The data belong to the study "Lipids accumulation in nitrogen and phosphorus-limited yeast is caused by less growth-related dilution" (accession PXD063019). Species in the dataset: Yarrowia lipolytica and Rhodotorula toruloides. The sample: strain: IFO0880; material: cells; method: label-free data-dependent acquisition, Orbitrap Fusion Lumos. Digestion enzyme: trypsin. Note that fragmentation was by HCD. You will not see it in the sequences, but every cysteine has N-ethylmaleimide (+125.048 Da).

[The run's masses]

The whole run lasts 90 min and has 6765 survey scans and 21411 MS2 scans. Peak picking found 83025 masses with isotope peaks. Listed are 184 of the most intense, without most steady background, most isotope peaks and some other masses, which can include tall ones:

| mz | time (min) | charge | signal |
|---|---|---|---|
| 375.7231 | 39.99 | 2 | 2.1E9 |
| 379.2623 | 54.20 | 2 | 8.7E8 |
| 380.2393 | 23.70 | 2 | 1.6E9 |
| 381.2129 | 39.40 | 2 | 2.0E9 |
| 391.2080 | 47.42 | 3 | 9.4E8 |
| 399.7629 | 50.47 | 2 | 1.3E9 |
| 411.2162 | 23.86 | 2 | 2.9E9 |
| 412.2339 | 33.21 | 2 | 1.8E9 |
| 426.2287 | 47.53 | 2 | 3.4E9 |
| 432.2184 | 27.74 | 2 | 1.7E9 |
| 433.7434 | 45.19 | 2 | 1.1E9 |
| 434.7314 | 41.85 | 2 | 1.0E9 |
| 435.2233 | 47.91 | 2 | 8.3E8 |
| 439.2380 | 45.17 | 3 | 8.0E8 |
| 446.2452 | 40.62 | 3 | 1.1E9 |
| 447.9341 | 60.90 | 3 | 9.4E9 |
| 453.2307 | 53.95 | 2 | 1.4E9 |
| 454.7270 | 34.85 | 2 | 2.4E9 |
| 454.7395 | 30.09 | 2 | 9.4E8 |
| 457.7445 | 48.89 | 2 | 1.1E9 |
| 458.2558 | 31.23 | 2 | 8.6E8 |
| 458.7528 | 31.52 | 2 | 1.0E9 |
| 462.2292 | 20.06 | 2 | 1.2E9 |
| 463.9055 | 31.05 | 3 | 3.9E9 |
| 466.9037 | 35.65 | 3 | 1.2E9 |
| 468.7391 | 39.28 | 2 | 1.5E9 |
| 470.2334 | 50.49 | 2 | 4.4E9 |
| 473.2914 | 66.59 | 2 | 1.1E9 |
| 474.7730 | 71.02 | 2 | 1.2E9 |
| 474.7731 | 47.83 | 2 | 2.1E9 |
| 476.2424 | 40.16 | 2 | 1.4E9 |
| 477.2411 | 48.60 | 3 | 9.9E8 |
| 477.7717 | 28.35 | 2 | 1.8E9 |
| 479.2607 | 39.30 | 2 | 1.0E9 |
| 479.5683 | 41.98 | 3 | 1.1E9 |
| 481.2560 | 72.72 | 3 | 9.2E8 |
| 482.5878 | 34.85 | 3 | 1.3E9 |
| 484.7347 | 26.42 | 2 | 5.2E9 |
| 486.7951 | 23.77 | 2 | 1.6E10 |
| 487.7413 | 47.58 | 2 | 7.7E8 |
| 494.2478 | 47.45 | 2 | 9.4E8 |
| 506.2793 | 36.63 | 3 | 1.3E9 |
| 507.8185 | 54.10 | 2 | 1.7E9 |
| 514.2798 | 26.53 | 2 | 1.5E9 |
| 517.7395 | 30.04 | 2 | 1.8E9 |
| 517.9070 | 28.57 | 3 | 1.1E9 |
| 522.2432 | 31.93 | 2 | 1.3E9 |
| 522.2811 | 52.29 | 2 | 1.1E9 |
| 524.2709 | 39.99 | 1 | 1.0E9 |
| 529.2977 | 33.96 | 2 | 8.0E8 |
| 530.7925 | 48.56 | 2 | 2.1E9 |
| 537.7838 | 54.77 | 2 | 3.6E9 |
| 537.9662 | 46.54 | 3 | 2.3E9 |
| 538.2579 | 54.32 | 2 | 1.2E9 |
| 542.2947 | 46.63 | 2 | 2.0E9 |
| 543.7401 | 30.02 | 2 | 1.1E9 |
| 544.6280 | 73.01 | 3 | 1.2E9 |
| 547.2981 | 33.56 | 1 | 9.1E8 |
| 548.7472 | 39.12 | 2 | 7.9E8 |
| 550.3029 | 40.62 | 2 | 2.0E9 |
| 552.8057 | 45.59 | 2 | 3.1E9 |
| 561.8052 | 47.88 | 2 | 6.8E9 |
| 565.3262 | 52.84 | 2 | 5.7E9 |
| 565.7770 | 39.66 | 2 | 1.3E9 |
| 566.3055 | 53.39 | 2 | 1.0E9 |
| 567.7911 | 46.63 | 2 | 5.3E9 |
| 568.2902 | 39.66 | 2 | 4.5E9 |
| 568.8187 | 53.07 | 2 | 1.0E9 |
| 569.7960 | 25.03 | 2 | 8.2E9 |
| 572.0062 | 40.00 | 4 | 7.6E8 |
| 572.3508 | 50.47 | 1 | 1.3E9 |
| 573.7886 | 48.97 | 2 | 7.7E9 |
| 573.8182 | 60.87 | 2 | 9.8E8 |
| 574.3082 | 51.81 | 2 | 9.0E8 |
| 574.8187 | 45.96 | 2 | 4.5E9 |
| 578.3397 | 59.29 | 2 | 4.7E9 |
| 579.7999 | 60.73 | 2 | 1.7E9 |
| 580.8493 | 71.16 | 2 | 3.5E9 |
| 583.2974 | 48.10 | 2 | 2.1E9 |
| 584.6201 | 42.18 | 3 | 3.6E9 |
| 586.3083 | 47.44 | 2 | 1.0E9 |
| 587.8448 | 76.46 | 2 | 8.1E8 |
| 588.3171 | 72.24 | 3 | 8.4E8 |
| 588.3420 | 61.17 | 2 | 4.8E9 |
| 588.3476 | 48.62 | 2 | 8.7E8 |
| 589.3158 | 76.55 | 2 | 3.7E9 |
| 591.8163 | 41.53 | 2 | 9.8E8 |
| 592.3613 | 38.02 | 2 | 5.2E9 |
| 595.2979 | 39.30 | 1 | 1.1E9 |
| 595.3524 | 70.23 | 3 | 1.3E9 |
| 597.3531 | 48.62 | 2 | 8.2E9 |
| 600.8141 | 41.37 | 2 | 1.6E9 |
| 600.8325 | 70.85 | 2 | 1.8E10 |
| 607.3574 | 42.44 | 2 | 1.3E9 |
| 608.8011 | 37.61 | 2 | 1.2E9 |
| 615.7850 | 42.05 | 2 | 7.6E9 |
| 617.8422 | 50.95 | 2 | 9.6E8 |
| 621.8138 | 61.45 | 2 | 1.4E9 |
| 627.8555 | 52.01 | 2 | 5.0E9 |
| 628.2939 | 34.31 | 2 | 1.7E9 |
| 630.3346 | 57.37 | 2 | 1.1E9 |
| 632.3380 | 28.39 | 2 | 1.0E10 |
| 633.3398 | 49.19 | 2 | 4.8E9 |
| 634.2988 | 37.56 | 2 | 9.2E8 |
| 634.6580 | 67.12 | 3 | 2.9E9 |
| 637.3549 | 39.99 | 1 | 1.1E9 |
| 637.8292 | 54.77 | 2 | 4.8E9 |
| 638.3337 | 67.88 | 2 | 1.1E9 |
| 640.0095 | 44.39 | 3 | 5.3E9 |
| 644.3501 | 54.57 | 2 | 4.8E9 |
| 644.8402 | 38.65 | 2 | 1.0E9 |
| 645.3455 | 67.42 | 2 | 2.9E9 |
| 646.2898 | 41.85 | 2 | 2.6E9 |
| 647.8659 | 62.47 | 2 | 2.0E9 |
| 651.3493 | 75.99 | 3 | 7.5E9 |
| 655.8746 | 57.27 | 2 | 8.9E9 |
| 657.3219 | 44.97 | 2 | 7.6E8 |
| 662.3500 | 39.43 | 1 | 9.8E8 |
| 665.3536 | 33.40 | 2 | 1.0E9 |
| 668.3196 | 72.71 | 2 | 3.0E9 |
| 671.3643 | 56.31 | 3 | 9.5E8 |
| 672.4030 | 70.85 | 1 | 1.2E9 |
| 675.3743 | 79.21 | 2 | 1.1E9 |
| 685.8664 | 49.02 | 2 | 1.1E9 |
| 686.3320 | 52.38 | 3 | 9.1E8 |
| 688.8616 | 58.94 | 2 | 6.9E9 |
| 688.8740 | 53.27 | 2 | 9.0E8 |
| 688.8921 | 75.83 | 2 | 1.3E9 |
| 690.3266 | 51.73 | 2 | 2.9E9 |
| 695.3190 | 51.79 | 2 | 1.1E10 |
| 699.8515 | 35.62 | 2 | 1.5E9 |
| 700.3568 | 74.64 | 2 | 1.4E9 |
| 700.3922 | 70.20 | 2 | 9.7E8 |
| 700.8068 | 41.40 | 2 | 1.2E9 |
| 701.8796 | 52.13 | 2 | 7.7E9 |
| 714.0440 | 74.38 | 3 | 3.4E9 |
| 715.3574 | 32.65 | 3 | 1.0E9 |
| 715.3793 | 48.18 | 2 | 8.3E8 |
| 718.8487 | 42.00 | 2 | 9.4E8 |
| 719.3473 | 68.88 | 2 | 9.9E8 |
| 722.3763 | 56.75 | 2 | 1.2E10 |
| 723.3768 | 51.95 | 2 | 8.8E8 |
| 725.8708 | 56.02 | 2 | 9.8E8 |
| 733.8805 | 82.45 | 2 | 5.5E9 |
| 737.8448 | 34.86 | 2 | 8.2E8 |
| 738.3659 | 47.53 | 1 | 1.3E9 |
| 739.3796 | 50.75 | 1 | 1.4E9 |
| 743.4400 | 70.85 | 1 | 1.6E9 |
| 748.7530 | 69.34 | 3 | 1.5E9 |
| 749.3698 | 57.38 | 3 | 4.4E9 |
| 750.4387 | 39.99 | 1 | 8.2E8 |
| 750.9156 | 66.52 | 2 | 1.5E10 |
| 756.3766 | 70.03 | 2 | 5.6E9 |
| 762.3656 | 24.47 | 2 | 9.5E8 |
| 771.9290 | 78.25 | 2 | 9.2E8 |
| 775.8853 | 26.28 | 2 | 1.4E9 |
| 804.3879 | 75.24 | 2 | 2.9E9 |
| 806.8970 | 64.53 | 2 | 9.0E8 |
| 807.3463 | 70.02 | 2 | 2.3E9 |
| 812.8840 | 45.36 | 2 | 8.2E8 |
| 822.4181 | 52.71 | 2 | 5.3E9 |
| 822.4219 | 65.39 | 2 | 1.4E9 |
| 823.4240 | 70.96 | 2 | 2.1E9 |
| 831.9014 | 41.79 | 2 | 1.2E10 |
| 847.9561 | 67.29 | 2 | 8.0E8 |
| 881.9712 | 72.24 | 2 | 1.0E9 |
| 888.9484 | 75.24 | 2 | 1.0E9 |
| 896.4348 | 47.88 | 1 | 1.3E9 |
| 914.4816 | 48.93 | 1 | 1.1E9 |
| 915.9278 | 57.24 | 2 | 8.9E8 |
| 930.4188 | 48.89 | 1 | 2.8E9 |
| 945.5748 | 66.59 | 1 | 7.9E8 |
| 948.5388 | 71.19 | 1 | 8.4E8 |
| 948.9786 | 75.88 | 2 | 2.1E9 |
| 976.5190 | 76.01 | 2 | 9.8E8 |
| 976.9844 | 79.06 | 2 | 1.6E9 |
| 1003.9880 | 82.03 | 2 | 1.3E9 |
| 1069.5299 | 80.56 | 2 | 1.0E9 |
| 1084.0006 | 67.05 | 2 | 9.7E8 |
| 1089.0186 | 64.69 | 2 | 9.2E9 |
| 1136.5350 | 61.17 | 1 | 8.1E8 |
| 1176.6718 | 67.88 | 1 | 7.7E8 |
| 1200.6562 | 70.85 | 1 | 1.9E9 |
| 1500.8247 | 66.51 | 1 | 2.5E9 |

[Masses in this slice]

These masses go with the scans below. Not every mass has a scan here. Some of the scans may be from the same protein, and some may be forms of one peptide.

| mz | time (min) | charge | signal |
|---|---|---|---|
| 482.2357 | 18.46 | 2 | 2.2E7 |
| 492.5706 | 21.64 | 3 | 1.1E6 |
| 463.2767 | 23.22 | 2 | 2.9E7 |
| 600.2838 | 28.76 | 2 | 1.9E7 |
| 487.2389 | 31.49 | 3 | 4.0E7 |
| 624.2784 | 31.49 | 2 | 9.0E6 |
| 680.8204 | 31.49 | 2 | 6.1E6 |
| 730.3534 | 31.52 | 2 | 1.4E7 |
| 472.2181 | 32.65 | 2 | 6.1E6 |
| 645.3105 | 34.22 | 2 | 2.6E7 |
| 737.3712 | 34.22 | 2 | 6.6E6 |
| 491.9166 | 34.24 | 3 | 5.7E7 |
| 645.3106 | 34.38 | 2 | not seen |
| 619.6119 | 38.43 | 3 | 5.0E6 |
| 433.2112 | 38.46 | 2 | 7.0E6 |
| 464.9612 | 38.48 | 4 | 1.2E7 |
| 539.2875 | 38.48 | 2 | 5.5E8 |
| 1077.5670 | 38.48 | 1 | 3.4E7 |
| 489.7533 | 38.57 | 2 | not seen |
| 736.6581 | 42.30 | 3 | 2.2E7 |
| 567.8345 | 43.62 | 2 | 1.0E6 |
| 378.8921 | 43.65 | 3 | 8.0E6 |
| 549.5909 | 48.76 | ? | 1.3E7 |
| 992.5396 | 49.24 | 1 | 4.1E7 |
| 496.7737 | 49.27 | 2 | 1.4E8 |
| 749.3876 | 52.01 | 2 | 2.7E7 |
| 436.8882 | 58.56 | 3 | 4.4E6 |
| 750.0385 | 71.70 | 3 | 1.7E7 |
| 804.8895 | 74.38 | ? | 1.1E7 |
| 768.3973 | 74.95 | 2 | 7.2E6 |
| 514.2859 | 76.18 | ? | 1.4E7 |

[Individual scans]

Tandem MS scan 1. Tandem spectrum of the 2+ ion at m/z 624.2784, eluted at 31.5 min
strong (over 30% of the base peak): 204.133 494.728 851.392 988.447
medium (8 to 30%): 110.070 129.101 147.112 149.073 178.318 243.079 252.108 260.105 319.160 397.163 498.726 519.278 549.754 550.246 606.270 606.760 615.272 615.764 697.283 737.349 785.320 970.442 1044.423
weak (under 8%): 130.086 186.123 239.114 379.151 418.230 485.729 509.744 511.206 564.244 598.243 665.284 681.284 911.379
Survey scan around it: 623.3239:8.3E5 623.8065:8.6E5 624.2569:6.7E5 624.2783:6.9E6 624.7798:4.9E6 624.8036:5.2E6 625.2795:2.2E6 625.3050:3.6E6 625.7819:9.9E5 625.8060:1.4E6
Peak labels: 147.112 is y1 +K; 204.133 is y2 +G; 319.160 is y3 +D; 418.230 is y4 +V; 519.278 is y5 +T; 737.349 is y7 +SM; 851.392 is y8 +N; 988.447 is y9 +H; 494.728 is y9^2+; 260.105 is b2 +MQ; 397.163 is b3 +H; 511.206 is b4 +N; 598.243 is b5 +S; 1044.423 is b9; 129.101 is y1-H2O; 130.086 is y1-NH3; 186.123 is y2-H2O; 970.442 is y9-H2O; 485.729 is y9-H2O^2+; 549.754 is y10-H2O^2+; 550.246 is y10-NH3^2+; 243.079 is b2-NH3; 379.151 is b3-H2O; 911.379 is b8-H2O; 615.272 is prec-H2O^2+; 615.764 is prec-NH3^2+; 252.108 is internal HN; 110.070 is imm H
Sequence: MQHNSMTVDGK (0.99)

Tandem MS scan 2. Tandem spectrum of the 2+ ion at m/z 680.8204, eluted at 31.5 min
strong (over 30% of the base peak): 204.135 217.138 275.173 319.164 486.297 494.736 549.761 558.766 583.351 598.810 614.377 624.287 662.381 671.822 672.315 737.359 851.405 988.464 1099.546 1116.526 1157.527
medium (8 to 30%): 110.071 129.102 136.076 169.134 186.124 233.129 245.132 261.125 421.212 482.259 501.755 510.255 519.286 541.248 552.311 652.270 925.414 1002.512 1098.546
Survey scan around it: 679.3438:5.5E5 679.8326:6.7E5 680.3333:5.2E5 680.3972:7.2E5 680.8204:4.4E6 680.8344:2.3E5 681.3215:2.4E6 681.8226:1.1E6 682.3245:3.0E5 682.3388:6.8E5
Relative to scan 1, this peptide measures about 113.08 Da heavier. The two peak together, so the shorter may have broken off the longer in the ion source. Recurring here: scan 1's y2, y3, y5, y7, y8, y9 and y9^2+. Moved by the same mass: that scan's b3 to 510.255 (b4 here), b9 to 1157.527 (b10 here).
Peak labels: 204.135 is y2 +GK; 319.164 is y3 +D; 519.286 is y5 +TV; 737.359 is y7 +SM; 851.405 is y8 +N; 988.464 is y9 +H; 494.736 is y9^2+; 1116.526 is y10 +Q; 558.766 is y10^2+; 624.287 is y11^2+ +M; 245.132 is b2 +LM; 510.255 is b4 +QH; 1157.527 is b10; 129.102 is y1-H2O; 549.761 is y10-H2O^2+; 925.414 is b8-H2O; 217.138 is a2; 482.259 is a4; 671.822 is prec-H2O^2+; 672.315 is prec-NH3^2+; 110.071 is imm H
Sequence: LMQHNSMTVDGK (0.99)

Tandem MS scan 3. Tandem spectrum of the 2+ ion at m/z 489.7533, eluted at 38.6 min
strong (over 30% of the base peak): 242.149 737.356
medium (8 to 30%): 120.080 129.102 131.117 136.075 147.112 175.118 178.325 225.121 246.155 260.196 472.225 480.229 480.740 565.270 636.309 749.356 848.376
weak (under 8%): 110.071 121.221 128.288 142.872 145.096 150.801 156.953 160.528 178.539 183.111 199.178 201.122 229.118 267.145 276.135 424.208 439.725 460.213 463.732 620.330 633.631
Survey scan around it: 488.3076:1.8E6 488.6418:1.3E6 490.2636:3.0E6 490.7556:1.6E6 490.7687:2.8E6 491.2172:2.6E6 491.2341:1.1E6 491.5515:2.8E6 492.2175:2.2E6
Peak labels: 175.118 is y1 +R; 246.155 is y2 +A; 565.270 is y5 +GFD; 636.309 is y6 +A; 737.356 is y7 +T; 242.149 is b2 +LQ; 424.208 is y8-H2O^2+; 225.121 is b2-NH3; 276.135 is internal AGF; 120.080 is imm F
Sequence: LQTAGFDAR (0.99)

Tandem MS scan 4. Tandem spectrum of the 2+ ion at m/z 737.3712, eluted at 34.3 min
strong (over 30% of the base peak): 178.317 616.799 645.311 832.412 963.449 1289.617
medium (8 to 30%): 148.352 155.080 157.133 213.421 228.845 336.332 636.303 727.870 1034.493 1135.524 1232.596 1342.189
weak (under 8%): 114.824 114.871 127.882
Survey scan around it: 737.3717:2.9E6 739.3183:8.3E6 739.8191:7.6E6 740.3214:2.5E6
Peak labels: 832.412 is y7; 963.449 is y8 +M; 1034.493 is y9 +A; 1135.524 is y10 +T; 1232.596 is y11 +P; 616.799 is y11^2+; 1289.617 is y12 +G; 645.311 is y12^2+; 636.303 is y12-H2O^2+; 157.133 is a2; 155.080 is internal GP
Sequence: AIGPTAMGEEDVRK (0.90)

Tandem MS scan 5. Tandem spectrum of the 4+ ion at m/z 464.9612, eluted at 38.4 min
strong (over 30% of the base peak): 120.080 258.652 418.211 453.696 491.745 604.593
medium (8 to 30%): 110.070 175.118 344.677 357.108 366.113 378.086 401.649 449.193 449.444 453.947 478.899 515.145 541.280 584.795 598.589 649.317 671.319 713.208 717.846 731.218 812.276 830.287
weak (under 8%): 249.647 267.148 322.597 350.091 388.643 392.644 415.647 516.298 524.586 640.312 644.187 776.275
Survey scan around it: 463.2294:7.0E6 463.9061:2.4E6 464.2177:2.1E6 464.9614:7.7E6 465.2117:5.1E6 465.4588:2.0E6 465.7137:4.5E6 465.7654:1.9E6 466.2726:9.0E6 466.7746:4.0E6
Peak labels: 175.118 is y1 +R; 516.298 is y4 +QGR; 258.652 is y4^2+; 344.677 is y6^2+ +GD; 418.211 is y7^2+ +F; 491.745 is y8^2+ +F; 541.280 is y9^2+ +V; 584.795 is y10^2+ +S; 649.317 is y11^2+ +E; 717.846 is y12^2+ +H; 478.899 is y12^3+; 524.586 is y13^3+ +H; 776.275 is b6; 388.643 is b6^2+; 671.319 is y6-NH3; 640.312 is y11-H2O^2+; 110.070 is imm H; 120.080 is imm F
Sequence: CGHHESVFFGDQGRR (0.99)

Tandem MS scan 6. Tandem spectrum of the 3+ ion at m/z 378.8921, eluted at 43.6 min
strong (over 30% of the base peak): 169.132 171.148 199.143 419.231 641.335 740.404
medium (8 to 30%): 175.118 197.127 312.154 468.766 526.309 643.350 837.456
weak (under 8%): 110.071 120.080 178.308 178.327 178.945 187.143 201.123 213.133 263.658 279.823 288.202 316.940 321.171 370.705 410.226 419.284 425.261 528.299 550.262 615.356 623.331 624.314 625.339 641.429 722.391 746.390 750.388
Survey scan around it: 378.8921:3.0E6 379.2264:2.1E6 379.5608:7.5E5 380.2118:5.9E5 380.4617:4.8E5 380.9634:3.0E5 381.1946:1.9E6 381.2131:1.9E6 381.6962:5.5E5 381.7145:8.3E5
Peak labels: 175.118 is y1 +R; 288.202 is y2 +I; 425.261 is y3 +H; 213.133 is y3^2+; 526.309 is y4 +T; 263.658 is y4^2+; 641.335 is y5 +D; 321.171 is y5^2+; 740.404 is y6 +V; 370.705 is y6^2+; 837.456 is y7 +P; 419.231 is y7^2+; 279.823 is y7^3+; 468.766 is y8^2+ +V; 199.143 is b2 +VV; 624.314 is y5-NH3; 722.391 is y6-H2O; 410.226 is y7-H2O^2+; 171.148 is a2; 169.132 is internal VP-CO; 197.127 is internal VP; 312.154 is internal PVD; 550.262 is internal PVDTH; 110.071 is imm H
Sequence: VVVPVDTHIR (0.99)

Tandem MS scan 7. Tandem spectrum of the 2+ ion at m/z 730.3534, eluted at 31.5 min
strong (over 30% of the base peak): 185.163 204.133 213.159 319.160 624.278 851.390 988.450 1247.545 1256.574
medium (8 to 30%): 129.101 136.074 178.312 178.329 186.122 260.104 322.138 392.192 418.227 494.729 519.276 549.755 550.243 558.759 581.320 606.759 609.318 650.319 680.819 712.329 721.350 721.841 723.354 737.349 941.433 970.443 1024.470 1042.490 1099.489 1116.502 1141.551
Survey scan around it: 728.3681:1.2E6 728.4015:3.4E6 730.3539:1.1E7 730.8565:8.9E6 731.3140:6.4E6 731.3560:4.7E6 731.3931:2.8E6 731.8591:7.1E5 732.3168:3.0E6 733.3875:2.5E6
Against scan 2, this peptide measures about 99.07 Da heavier. The two peak together, so the shorter may have broken off the longer in the ion source. The peaks in common include that scan's y5, y7, y8, y9, y9^2+, y10, y10^2+ and y11^2+. Moved by the same mass: scan 2's b4 to 609.318 (b5 here), b10 to 1256.574 (b11 here).
Peak labels: 204.133 is y2 +GK; 319.160 is y3 +D; 418.227 is y4 +V; 519.276 is y5 +T; 650.319 is y6 +M; 737.349 is y7 +S; 851.390 is y8 +N; 988.450 is y9 +H; 494.729 is y9^2+; 1116.502 is y10 +Q; 558.759 is y10^2+; 1247.545 is y11 +M; 624.278 is y11^2+; 680.819 is y12^2+ +L; 213.159 is b2 +VL; 609.318 is b5 +MQH; 723.354 is b6 +N; 941.433 is b8 +SM; 1042.490 is b9 +T; 1141.551 is b10 +V; 1256.574 is b11 +D; 129.101 is y1-H2O; 186.122 is y2-H2O; 970.443 is y9-H2O; 1099.489 is y10-NH3; 549.755 is y10-H2O^2+; 550.243 is y10-NH3^2+; 1024.470 is b9-H2O; 185.163 is a2; 581.320 is a5; 721.350 is prec-H2O^2+; 721.841 is prec-NH3^2+; 260.104 is internal MQ
Sequence: VLMQHNSMTVDGK (0.99)

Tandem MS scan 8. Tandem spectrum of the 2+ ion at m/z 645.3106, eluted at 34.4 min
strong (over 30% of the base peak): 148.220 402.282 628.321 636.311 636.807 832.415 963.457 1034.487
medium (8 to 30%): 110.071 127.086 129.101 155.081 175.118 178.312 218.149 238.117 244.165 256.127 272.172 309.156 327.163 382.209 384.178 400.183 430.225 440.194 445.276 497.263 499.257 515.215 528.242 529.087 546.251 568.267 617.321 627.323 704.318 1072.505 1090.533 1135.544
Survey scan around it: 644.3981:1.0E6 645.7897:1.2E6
Compared with scan 4, the neutral mass is about 184.12 Da lighter. The peaks in common include scan 4's y7, y8, y9 and y10.
Peak labels: 402.282 is y3 +VRK; 832.415 is y7; 963.457 is y8 +M; 1034.487 is y9 +A; 1135.544 is y10 +T; 568.267 is y10^2+; 155.081 is b2 +GP; 256.127 is b3 +T; 327.163 is b4 +A; 129.101 is y1-H2O; 238.117 is b3-H2O; 309.156 is b4-H2O; 440.194 is b5-H2O; 127.086 is a2; 636.311 is prec-H2O^2+; 636.807 is prec-NH3^2+
Sequence: GPTAMGEEDVRK (0.90)

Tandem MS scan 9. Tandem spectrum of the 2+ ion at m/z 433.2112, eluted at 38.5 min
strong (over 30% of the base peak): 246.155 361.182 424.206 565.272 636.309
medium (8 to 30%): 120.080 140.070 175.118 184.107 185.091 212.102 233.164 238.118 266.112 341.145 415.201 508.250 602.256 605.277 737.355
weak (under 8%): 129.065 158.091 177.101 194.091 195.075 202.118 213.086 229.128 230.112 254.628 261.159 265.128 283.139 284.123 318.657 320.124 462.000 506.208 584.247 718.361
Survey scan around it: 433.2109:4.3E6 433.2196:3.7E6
Relative to scan 3, the neutral mass is about 113.08 Da lighter. Recurring here: that scan's y1, y2, y5, y6 and y7.
Peak labels: 175.118 is y1 +R; 246.155 is y2 +A; 361.182 is y3 +D; 508.250 is y4 +F; 254.628 is y4^2+; 565.272 is y5 +G; 283.139 is y5^2+; 636.309 is y6 +A; 318.657 is y6^2+; 737.355 is y7 +T; 230.112 is b2 +QT; 158.091 is y1-NH3; 229.128 is y2-NH3; 212.102 is b2-H2O; 213.086 is b2-NH3; 284.123 is b3-NH3; 341.145 is b4-NH3; 602.256 is b6-H2O; 202.118 is a2; 424.206 is prec-H2O^2+; 129.065 is internal AG; 320.124 is internal GFD; 120.080 is imm F
Sequence: QTAGFDAR (0.99)

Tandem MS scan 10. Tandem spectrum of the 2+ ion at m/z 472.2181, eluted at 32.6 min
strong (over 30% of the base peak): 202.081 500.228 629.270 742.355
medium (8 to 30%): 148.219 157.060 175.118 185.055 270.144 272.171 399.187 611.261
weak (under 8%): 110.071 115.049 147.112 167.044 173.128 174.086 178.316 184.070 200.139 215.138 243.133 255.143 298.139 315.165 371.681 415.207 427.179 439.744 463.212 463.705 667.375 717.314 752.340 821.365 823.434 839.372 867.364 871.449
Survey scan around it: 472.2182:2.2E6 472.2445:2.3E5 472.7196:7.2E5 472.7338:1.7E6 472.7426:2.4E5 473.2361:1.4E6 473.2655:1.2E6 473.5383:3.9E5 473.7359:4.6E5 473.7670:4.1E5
Peak labels: 175.118 is y1 +R; 272.171 is y2 +P; 500.228 is y3 +C; 629.270 is y4 +E; 742.355 is y5 +I; 371.681 is y5^2+; 202.081 is b2 +SN; 315.165 is b3 +I; 255.143 is y2-NH3; 611.261 is y4-H2O; 839.372 is y6-NH3; 184.070 is b2-H2O; 185.055 is b2-NH3; 298.139 is b3-NH3; 427.179 is b4-NH3; 174.086 is a2; 463.212 is prec-H2O^2+; 463.705 is prec-NH3^2+; 215.138 is internal IE-CO; 243.133 is internal IE
Sequence: SNIECPR (0.90)

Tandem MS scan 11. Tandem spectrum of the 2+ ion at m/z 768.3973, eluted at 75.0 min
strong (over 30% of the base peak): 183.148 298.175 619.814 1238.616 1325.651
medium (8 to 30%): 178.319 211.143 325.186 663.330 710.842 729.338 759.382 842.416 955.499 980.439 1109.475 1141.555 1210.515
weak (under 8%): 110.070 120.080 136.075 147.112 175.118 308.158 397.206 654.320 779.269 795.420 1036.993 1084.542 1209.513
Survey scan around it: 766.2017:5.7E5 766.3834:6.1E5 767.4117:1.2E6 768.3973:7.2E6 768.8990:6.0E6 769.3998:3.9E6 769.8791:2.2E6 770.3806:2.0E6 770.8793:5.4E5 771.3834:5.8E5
Peak labels: 175.118 is y1 +R; 729.338 is y6; 842.416 is y7 +L; 955.499 is y8 +I; 1084.542 is y9 +E; 1141.555 is y10 +G; 1238.616 is y11 +P; 619.814 is y11^2+; 1325.651 is y12 +S; 663.330 is y12^2+; 211.143 is b2 +PL; 298.175 is b3 +S; 654.320 is y12-H2O^2+; 183.148 is a2; 759.382 is prec-H2O^2+; 397.206 is internal PGEI
Sequence: PLSPGEILGCTAPR (0.99)

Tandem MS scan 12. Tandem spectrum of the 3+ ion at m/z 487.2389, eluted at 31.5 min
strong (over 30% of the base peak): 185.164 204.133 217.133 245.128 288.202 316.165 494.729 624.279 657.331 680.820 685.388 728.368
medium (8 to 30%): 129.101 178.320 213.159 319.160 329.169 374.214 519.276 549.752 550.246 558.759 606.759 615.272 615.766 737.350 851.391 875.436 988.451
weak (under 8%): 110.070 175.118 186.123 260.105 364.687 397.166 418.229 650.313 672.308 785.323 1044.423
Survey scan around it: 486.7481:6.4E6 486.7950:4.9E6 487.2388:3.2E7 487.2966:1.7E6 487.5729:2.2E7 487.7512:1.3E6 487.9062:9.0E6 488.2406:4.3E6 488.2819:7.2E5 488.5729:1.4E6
The same neutral mass as scan 7, at another charge and at about the same time. Shared peaks include that scan's y6, y7, y8, y9, y9^2+, y10^2+, y11^2+ and y12^2+.
Peak labels: 204.133 is y2 +GK; 319.160 is y3 +D; 418.229 is y4 +V; 519.276 is y5 +T; 650.313 is y6 +M; 737.350 is y7 +S; 851.391 is y8 +N; 988.451 is y9 +H; 494.729 is y9^2+; 558.759 is y10^2+ +Q; 624.279 is y11^2+ +M; 680.820 is y12^2+ +L; 213.159 is b2 +VL; 129.101 is y1-H2O; 186.123 is y2-H2O; 549.752 is y10-H2O^2+; 550.246 is y10-NH3^2+; 615.272 is y11-H2O^2+; 615.766 is y11-NH3^2+; 672.308 is y12-NH3^2+; 185.164 is a2; 260.105 is internal MQ; 397.166 is internal MQH; 110.070 is imm H
Sequence: VLMQHNSMTVDGK (0.99)

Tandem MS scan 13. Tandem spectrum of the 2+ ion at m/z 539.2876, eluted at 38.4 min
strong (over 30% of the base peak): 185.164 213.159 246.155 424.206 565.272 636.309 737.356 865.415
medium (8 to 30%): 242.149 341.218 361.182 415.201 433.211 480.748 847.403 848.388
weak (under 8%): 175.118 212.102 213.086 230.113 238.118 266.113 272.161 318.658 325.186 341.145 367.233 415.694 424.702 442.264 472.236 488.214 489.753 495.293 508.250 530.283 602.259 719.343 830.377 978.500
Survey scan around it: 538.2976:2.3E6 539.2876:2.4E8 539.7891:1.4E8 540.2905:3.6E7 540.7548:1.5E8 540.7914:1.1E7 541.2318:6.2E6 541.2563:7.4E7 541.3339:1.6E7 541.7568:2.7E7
Compared with scan 3, this peptide measures about 99.07 Da heavier. The peaks in common include that scan's y1, y2, y5, y6 and y7. Moved by the same mass: scan 3's b2 to 341.218 (b3 here).
Peak labels: 175.118 is y1 +R; 246.155 is y2 +A; 361.182 is y3 +D; 508.250 is y4 +F; 565.272 is y5 +G; 636.309 is y6 +A; 318.658 is y6^2+; 737.356 is y7 +T; 865.415 is y8 +Q; 433.211 is y8^2+; 978.500 is y9 +L; 489.753 is y9^2+; 213.159 is b2 +VL; 341.218 is b3 +Q; 442.264 is b4 +T; 719.343 is y7-H2O; 847.403 is y8-H2O; 848.388 is y8-NH3; 424.206 is y8-H2O^2+; 424.702 is y8-NH3^2+; 480.748 is y9-H2O^2+; 495.293 is b5-H2O; 185.164 is a2; 530.283 is prec-H2O^2+; 212.102 is internal QT-H2O; 230.113 is internal QT; 242.149 is internal LQ
Sequence: VLQTAGFDAR (0.99)

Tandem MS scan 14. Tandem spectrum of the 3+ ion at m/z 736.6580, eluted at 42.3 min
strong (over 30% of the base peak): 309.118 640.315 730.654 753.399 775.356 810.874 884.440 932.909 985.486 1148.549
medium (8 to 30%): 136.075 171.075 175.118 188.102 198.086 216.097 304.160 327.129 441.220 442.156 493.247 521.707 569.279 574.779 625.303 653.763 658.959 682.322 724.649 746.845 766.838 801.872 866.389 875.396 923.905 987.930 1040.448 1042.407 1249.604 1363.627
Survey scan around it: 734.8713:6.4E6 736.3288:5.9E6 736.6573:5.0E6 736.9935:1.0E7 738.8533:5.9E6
Peak labels: 175.118 is y1 +R; 304.160 is y2 +E; 441.220 is y3 +H; 569.279 is y4 +Q; 640.315 is y5 +A; 753.399 is y6 +L; 884.440 is y7 +M; 985.486 is y8 +T; 493.247 is y8^2+; 1148.549 is y9 +Y; 574.779 is y9^2+; 1249.604 is y10 +T; 625.303 is y10^2+; 682.322 is y11^2+ +N; 746.845 is y12^2+ +E; 775.356 is y13^2+ +G; 810.874 is y14^2+ +A; 875.396 is y15^2+ +E; 932.909 is y16^2+ +N[Deamidated]; 1040.448 is y18^2+ +SQ; 216.097 is b2 +QS; 766.838 is y13-NH3^2+; 801.872 is y14-H2O^2+; 866.389 is y15-H2O^2+; 923.905 is y16-H2O^2+; 987.930 is y17-H2O^2+; 198.086 is b2-H2O; 327.129 is b3-NH3; 442.156 is b4-NH3; 1042.407 is b10-H2O; 188.102 is a2; 730.654 is prec-H2O^3+; 136.075 is imm Y
Sequence: QSQN[Deamidated]EAGENTYTMLAQHER (0.98)

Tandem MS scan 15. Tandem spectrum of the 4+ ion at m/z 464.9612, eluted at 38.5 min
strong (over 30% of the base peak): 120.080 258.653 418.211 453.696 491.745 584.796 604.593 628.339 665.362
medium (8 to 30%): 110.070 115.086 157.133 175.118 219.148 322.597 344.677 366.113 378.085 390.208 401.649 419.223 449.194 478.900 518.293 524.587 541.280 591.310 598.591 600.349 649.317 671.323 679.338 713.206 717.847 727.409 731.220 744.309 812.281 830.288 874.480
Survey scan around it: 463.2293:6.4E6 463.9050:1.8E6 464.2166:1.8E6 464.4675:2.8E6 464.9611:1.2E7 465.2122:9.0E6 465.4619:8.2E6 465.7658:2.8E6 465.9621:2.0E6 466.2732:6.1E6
The same precursor as scan 5 and at about the same time. Shared peaks include that scan's y7^2+, y8^2+, y9^2+, y10^2+, y11^2+, y12^2+, y12^3+ and y13^3+.
Peak labels: 175.118 is y1 +R; 258.653 is y4^2+ +QGR; 344.677 is y6^2+ +GD; 418.211 is y7^2+ +F; 491.745 is y8^2+ +F; 541.280 is y9^2+ +V; 584.796 is y10^2+ +S; 649.317 is y11^2+ +E; 717.847 is y12^2+ +H; 478.900 is y12^3+; 524.587 is y13^3+ +H; 671.323 is y6-NH3; 110.070 is imm H; 120.080 is imm F
Sequence: CGHHESVFFGDQGRR (0.99)

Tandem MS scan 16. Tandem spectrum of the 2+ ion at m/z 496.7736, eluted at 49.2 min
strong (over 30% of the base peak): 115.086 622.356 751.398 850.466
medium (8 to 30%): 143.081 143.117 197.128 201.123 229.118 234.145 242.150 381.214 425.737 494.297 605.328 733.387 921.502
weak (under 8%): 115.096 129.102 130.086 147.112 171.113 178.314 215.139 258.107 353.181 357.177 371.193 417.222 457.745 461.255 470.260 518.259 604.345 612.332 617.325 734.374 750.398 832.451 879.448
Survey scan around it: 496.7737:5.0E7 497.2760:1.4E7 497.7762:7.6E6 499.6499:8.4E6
Peak labels: 147.112 is y1 +K; 234.145 is y2 +S; 381.214 is y3 +F; 494.297 is y4 +L; 622.356 is y5 +Q; 751.398 is y6 +E; 850.466 is y7 +V; 425.737 is y7^2+; 921.502 is y8 +A; 461.255 is y8^2+; 143.081 is b2 +AA; 242.150 is b3 +V; 371.193 is b4 +E; 612.332 is b6 +QL; 129.102 is y1-H2O; 130.086 is y1-NH3; 604.345 is y5-H2O; 605.328 is y5-NH3; 733.387 is y6-H2O; 734.374 is y6-NH3; 832.451 is y7-H2O; 417.222 is y7-NH3^2+; 353.181 is b4-H2O; 115.086 is a2; 143.117 is internal AV-CO; 171.113 is internal AV; 201.123 is internal VE-CO; 229.118 is internal VE; 258.107 is internal EQ; 357.177 is internal VEQ; 470.260 is internal VEQL; 518.259 is internal EQLF
Sequence: AAVEQLFSK (0.99)

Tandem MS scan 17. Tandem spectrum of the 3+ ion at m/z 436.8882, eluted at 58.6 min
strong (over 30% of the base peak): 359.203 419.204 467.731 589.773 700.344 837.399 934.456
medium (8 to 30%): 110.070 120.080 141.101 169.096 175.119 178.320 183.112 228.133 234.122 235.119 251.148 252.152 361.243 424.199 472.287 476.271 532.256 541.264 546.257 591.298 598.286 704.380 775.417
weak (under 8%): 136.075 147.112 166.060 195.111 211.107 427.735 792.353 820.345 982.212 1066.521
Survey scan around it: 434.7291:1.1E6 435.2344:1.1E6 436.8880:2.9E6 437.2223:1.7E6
Peak labels: 175.119 is y1 +R; 359.203 is y3 +PS; 472.287 is y4 +I; 700.344 is y5 +C; 837.399 is y6 +H; 419.204 is y6^2+; 934.456 is y7 +P; 467.731 is y7^2+; 541.264 is y8^2+ +F; 598.286 is y9^2+ +N; 228.133 is b2 +LN; 532.256 is y8-H2O^2+; 589.773 is y9-NH3^2+; 211.107 is b2-NH3; 591.298 is b5-H2O; 820.345 is b6-NH3; 235.119 is internal PH; 110.070 is imm H; 120.080 is imm F
Sequence: LNFPHCIPSR (0.99)

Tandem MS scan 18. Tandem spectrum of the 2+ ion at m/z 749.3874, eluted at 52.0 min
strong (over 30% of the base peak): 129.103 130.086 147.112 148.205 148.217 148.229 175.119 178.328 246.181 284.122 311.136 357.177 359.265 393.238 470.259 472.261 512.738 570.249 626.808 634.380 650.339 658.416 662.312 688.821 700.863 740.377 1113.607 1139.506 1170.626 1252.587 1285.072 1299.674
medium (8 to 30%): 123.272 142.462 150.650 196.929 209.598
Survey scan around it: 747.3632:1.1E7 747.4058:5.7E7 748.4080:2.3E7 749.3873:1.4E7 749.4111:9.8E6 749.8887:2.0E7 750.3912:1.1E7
Peak labels: none
Sequence: unknown

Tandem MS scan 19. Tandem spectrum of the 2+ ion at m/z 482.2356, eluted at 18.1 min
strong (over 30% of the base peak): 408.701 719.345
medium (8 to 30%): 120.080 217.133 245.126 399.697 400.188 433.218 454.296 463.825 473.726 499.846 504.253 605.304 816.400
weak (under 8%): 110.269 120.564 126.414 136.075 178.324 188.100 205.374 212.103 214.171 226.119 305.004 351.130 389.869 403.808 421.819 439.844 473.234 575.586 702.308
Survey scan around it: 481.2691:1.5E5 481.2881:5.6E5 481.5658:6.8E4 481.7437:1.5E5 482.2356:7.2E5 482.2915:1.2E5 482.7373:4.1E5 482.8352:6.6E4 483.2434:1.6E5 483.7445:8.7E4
Peak labels: 504.253 is y4; 605.304 is y5 +T; 719.345 is y6 +N; 816.400 is y7 +P; 408.701 is y7^2+; 245.126 is b2 +FP; 702.308 is b6; 399.697 is y7-H2O^2+; 400.188 is y7-NH3^2+; 217.133 is a2; 473.234 is prec-H2O^2+; 473.726 is prec-NH3^2+; 212.103 is internal PN; 120.080 is imm F
Sequence: FPNTNQSR (0.99)

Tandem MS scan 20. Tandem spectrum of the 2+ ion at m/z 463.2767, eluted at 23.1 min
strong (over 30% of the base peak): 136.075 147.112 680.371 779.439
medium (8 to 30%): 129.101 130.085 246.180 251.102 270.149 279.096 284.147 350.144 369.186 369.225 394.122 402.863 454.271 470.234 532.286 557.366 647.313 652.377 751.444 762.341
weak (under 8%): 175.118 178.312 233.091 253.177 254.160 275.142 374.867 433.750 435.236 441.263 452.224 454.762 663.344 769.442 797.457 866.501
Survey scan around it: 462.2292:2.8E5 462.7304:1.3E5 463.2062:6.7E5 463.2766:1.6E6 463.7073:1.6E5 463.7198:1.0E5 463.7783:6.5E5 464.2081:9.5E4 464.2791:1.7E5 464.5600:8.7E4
Peak labels: 147.112 is y1 +K; 246.180 is y2 +V; 557.366 is y5 +TPL; 769.442 is y7 +PD; 254.160 is b2 +RP; 369.186 is b3 +D; 470.234 is b4 +T; 284.147 is b5^2+ +P; 680.371 is b6 +L; 779.439 is b7 +V; 129.101 is y1-H2O; 130.085 is y1-NH3; 452.224 is b4-H2O; 275.142 is b5-H2O^2+; 663.344 is b6-NH3; 652.377 is a6; 751.444 is a7; 454.271 is prec-H2O^2+; 454.762 is prec-NH3^2+
Sequence: RPDTPLVK (0.99)

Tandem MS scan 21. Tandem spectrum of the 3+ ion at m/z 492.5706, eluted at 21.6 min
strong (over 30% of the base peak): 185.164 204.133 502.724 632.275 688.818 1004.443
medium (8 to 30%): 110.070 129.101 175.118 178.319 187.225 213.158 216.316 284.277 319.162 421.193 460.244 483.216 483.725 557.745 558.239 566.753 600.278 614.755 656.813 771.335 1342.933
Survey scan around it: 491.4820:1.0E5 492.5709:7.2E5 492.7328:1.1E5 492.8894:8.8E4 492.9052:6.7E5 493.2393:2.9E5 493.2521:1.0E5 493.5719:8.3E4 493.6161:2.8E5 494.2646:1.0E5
Compared with scan 12, this peptide measures about 16.00 Da heavier. Recurring here: scan 12's b2, y2 and y3. Moved by the same mass, divided by the ion's charge: that scan's y9 to 1004.443, y9^2+ to 502.724, y10^2+ to 566.753, y11^2+ to 632.275, y12^2+ to 688.818.
Peak labels: 204.133 is y2 +GK; 319.162 is y3 +D; 1004.443 is y9; 502.724 is y9^2+; 566.753 is y10^2+ +Q; 632.275 is y11^2+ +M; 688.818 is y12^2+ +L; 213.158 is b2 +VL; 129.101 is y1-H2O; 557.745 is y10-H2O^2+; 558.239 is y10-NH3^2+; 600.278 is y11-CH4SO^2+; 656.813 is y12-CH4SO^2+; 185.164 is a2; 110.070 is imm H
Sequence: VLMQHNSM[Oxidation]TVDGK (0.99)

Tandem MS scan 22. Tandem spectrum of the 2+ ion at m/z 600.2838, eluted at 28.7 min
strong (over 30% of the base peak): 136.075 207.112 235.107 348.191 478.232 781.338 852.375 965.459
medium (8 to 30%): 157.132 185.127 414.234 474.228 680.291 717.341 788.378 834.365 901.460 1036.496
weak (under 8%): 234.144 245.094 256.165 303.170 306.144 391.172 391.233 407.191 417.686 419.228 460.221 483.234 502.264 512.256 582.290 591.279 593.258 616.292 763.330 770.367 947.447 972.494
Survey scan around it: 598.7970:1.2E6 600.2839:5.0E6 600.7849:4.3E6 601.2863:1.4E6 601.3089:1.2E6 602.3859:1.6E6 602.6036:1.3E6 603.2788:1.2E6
Peak labels: 234.144 is y2 +SK; 478.232 is y4 +PM[Oxidation]; 593.258 is y5 +D; 680.291 is y6 +S; 781.338 is y7 +T; 391.172 is y7^2+; 852.375 is y8 +A; 965.459 is y9 +I; 483.234 is y9^2+; 1036.496 is y10 +A; 235.107 is b2 +YA; 348.191 is b3 +I; 419.228 is b4 +A; 414.234 is y4-CH4SO; 460.221 is y4-H2O; 616.292 is y6-CH4SO; 717.341 is y7-CH4SO; 763.330 is y7-H2O; 788.378 is y8-CH4SO; 834.365 is y8-H2O; 417.686 is y8-H2O^2+; 901.460 is y9-CH4SO; 947.447 is y9-H2O; 474.228 is y9-H2O^2+; 972.494 is y10-CH4SO; 502.264 is b5-H2O; 207.112 is a2; 391.233 is a4; 591.279 is prec-H2O^2+; 157.132 is internal AI-CO; 185.127 is internal AI; 245.094 is internal PM[Oxidation]; 256.165 is internal AIA; 136.075 is imm Y
Sequence: YAIATSDPM[Oxidation]SK (0.99)

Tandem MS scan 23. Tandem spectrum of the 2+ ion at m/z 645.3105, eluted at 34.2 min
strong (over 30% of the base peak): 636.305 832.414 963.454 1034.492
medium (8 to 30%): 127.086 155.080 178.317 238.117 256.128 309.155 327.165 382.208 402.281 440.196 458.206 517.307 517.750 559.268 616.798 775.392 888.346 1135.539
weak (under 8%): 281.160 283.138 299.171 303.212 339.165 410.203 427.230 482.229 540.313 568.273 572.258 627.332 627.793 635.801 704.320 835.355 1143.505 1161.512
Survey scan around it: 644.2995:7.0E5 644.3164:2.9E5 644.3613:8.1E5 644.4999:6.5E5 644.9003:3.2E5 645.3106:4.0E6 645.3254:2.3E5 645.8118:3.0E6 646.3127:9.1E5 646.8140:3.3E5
Same precursor as scan 8 and at about the same time. Recurring here: scan 8's b3, b4, y3, y7, y8, y9, y10 and y10^2+.
Peak labels: 303.212 is y2 +RK; 402.281 is y3 +V; 517.307 is y4 +D; 775.392 is y6 +EE; 832.414 is y7 +G; 963.454 is y8 +M; 482.229 is y8^2+; 1034.492 is y9 +A; 517.750 is y9^2+; 1135.539 is y10 +T; 568.273 is y10^2+; 616.798 is y11^2+ +P; 155.080 is b2 +GP; 256.128 is b3 +T; 327.165 is b4 +A; 458.206 is b5 +M; 888.346 is b9; 1143.505 is b11 +VR; 572.258 is b11^2+; 559.268 is y10-H2O^2+; 238.117 is b3-H2O; 309.155 is b4-H2O; 440.196 is b5-H2O; 127.086 is a2; 299.171 is a4; 636.305 is prec-H2O^2+
Sequence: GPTAMGEEDVRK (0.99)

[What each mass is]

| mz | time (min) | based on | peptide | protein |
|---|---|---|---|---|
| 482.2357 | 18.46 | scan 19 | FPNTNQSR | Cytochrome c oxidase subunit (A0A511KNU2) |
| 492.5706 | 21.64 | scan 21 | VLMQHNSM[Oxidation]TVDGK | U4/U6 snRNA-associated-splicing factor PRP24 (A0A2S9ZXG1) |
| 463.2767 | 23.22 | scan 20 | RPDTPLVK | U4/U6 snRNA-associated-splicing factor PRP24 (A0A2S9ZXG1) |
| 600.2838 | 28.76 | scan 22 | YAIATSDPM[Oxidation]SK | RHTO0S06e07712g1_1 (A0A061AXG4) |
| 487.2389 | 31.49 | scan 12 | VLMQHNSMTVDGK | U4/U6 snRNA-associated-splicing factor PRP24 (A0A2S9ZXG1) |
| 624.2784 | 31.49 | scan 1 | MQHNSMTVDGK | U4/U6 snRNA-associated-splicing factor PRP24 (A0A2S9ZXG1) |
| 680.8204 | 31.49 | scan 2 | LMQHNSMTVDGK | U4/U6 snRNA-associated-splicing factor PRP24 (A0A2S9ZXG1) |
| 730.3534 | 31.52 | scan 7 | VLMQHNSMTVDGK | U4/U6 snRNA-associated-splicing factor PRP24 (A0A2S9ZXG1) |
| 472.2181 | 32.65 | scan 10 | SNIECPR | DNA-directed RNA polymerase subunit (A0A2T0ABY2) |
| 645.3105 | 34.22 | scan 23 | GPTAMGEEDVRK | U4/U6 snRNA-associated-splicing factor PRP24 (A0A2S9ZXG1) |
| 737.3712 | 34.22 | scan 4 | AIGPTAMGEEDVRK | U4/U6 snRNA-associated-splicing factor PRP24 (A0A2S9ZXG1) |
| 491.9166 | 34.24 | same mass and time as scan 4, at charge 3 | AIGPTAMGEEDVRK | U4/U6 snRNA-associated-splicing factor PRP24 (A0A2S9ZXG1) |
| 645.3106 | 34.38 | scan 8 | GPTAMGEEDVRK | U4/U6 snRNA-associated-splicing factor PRP24 (A0A2S9ZXG1) |
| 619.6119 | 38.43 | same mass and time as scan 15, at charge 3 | CGHHESVFFGDQGRR | DNA-directed RNA polymerase subunit (A0A2T0ABY2) |
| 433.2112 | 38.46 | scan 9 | QTAGFDAR | Cytochrome c oxidase subunit (A0A511KNU2) |
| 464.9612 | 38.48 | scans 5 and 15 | CGHHESVFFGDQGRR | DNA-directed RNA polymerase subunit (A0A2T0ABY2) |
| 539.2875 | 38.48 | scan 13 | VLQTAGFDAR | Cytochrome c oxidase subunit (A0A511KNU2) |
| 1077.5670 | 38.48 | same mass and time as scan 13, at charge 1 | VLQTAGFDAR | Cytochrome c oxidase subunit (A0A511KNU2) |
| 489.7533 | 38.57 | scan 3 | LQTAGFDAR | Cytochrome c oxidase subunit (A0A511KNU2) |
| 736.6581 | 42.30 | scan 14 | QSQN[Deamidated]EAGENTYTMLAQHER | RHTO0S06e07712g1_1 (A0A061AXG4) |
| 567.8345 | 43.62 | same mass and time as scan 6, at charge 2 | VVVPVDTHIR | Cytochrome c oxidase subunit 2 (A0A0K3CCV0) |
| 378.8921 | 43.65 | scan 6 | VVVPVDTHIR | Cytochrome c oxidase subunit 2 (A0A0K3CCV0) |
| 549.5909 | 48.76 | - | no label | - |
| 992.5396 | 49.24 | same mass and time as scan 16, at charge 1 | AAVEQLFSK | U4/U6 snRNA-associated-splicing factor PRP24 (A0A2S9ZXG1) |
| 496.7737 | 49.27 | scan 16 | AAVEQLFSK | U4/U6 snRNA-associated-splicing factor PRP24 (A0A2S9ZXG1) |
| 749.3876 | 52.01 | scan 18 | no label | - |
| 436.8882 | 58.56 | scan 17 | LNFPHCIPSR | 2-(3-amino-3-carboxypropyl)histidine synthase subunit 1 (A0A0K3C918) |
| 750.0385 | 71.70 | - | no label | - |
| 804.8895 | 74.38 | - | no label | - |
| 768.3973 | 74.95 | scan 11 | PLSPGEILGCTAPR | 2-(3-amino-3-carboxypropyl)histidine synthase subunit 1 (A0A0K3C918) |
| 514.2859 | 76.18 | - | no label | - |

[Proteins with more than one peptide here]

- Scans 1, 2, 4, 7, 8, 12, 16, 20, 21 and 23: 7 peptides of U4/U6 snRNA-associated-splicing factor PRP24 (AAT19DRAFT_11173, A0A2S9ZXG1). These scans cover residues 291-298, 627-640, 710-718 and 933-945 of its 1049 residues.
- Scans 3, 9, 13 and 19: 4 peptides of Cytochrome c oxidase subunit (Rt10032_c14g5211, A0A511KNU2). These scans cover residues 10-27 of its 83 residues.
- Scans 5, 10 and 15: 2 peptides of DNA-directed RNA polymerase subunit (AAT19DRAFT_13552, A0A2T0ABY2). These scans cover residues 71-92 of its 127 residues.
- Scans 11 and 17: 2 peptides of 2-(3-amino-3-carboxypropyl)histidine synthase subunit 1 (FGENESH: predicted gene_2.398, A0A0K3C918). These scans cover residues 185-194 and 318-331 of its 594 residues.
- Scans 14 and 22: 2 peptides of RHTO0S06e07712g1_1 (RHTO0S_06e07712g, A0A061AXG4). These scans cover residues 51-61 and 108-126 of its 143 residues.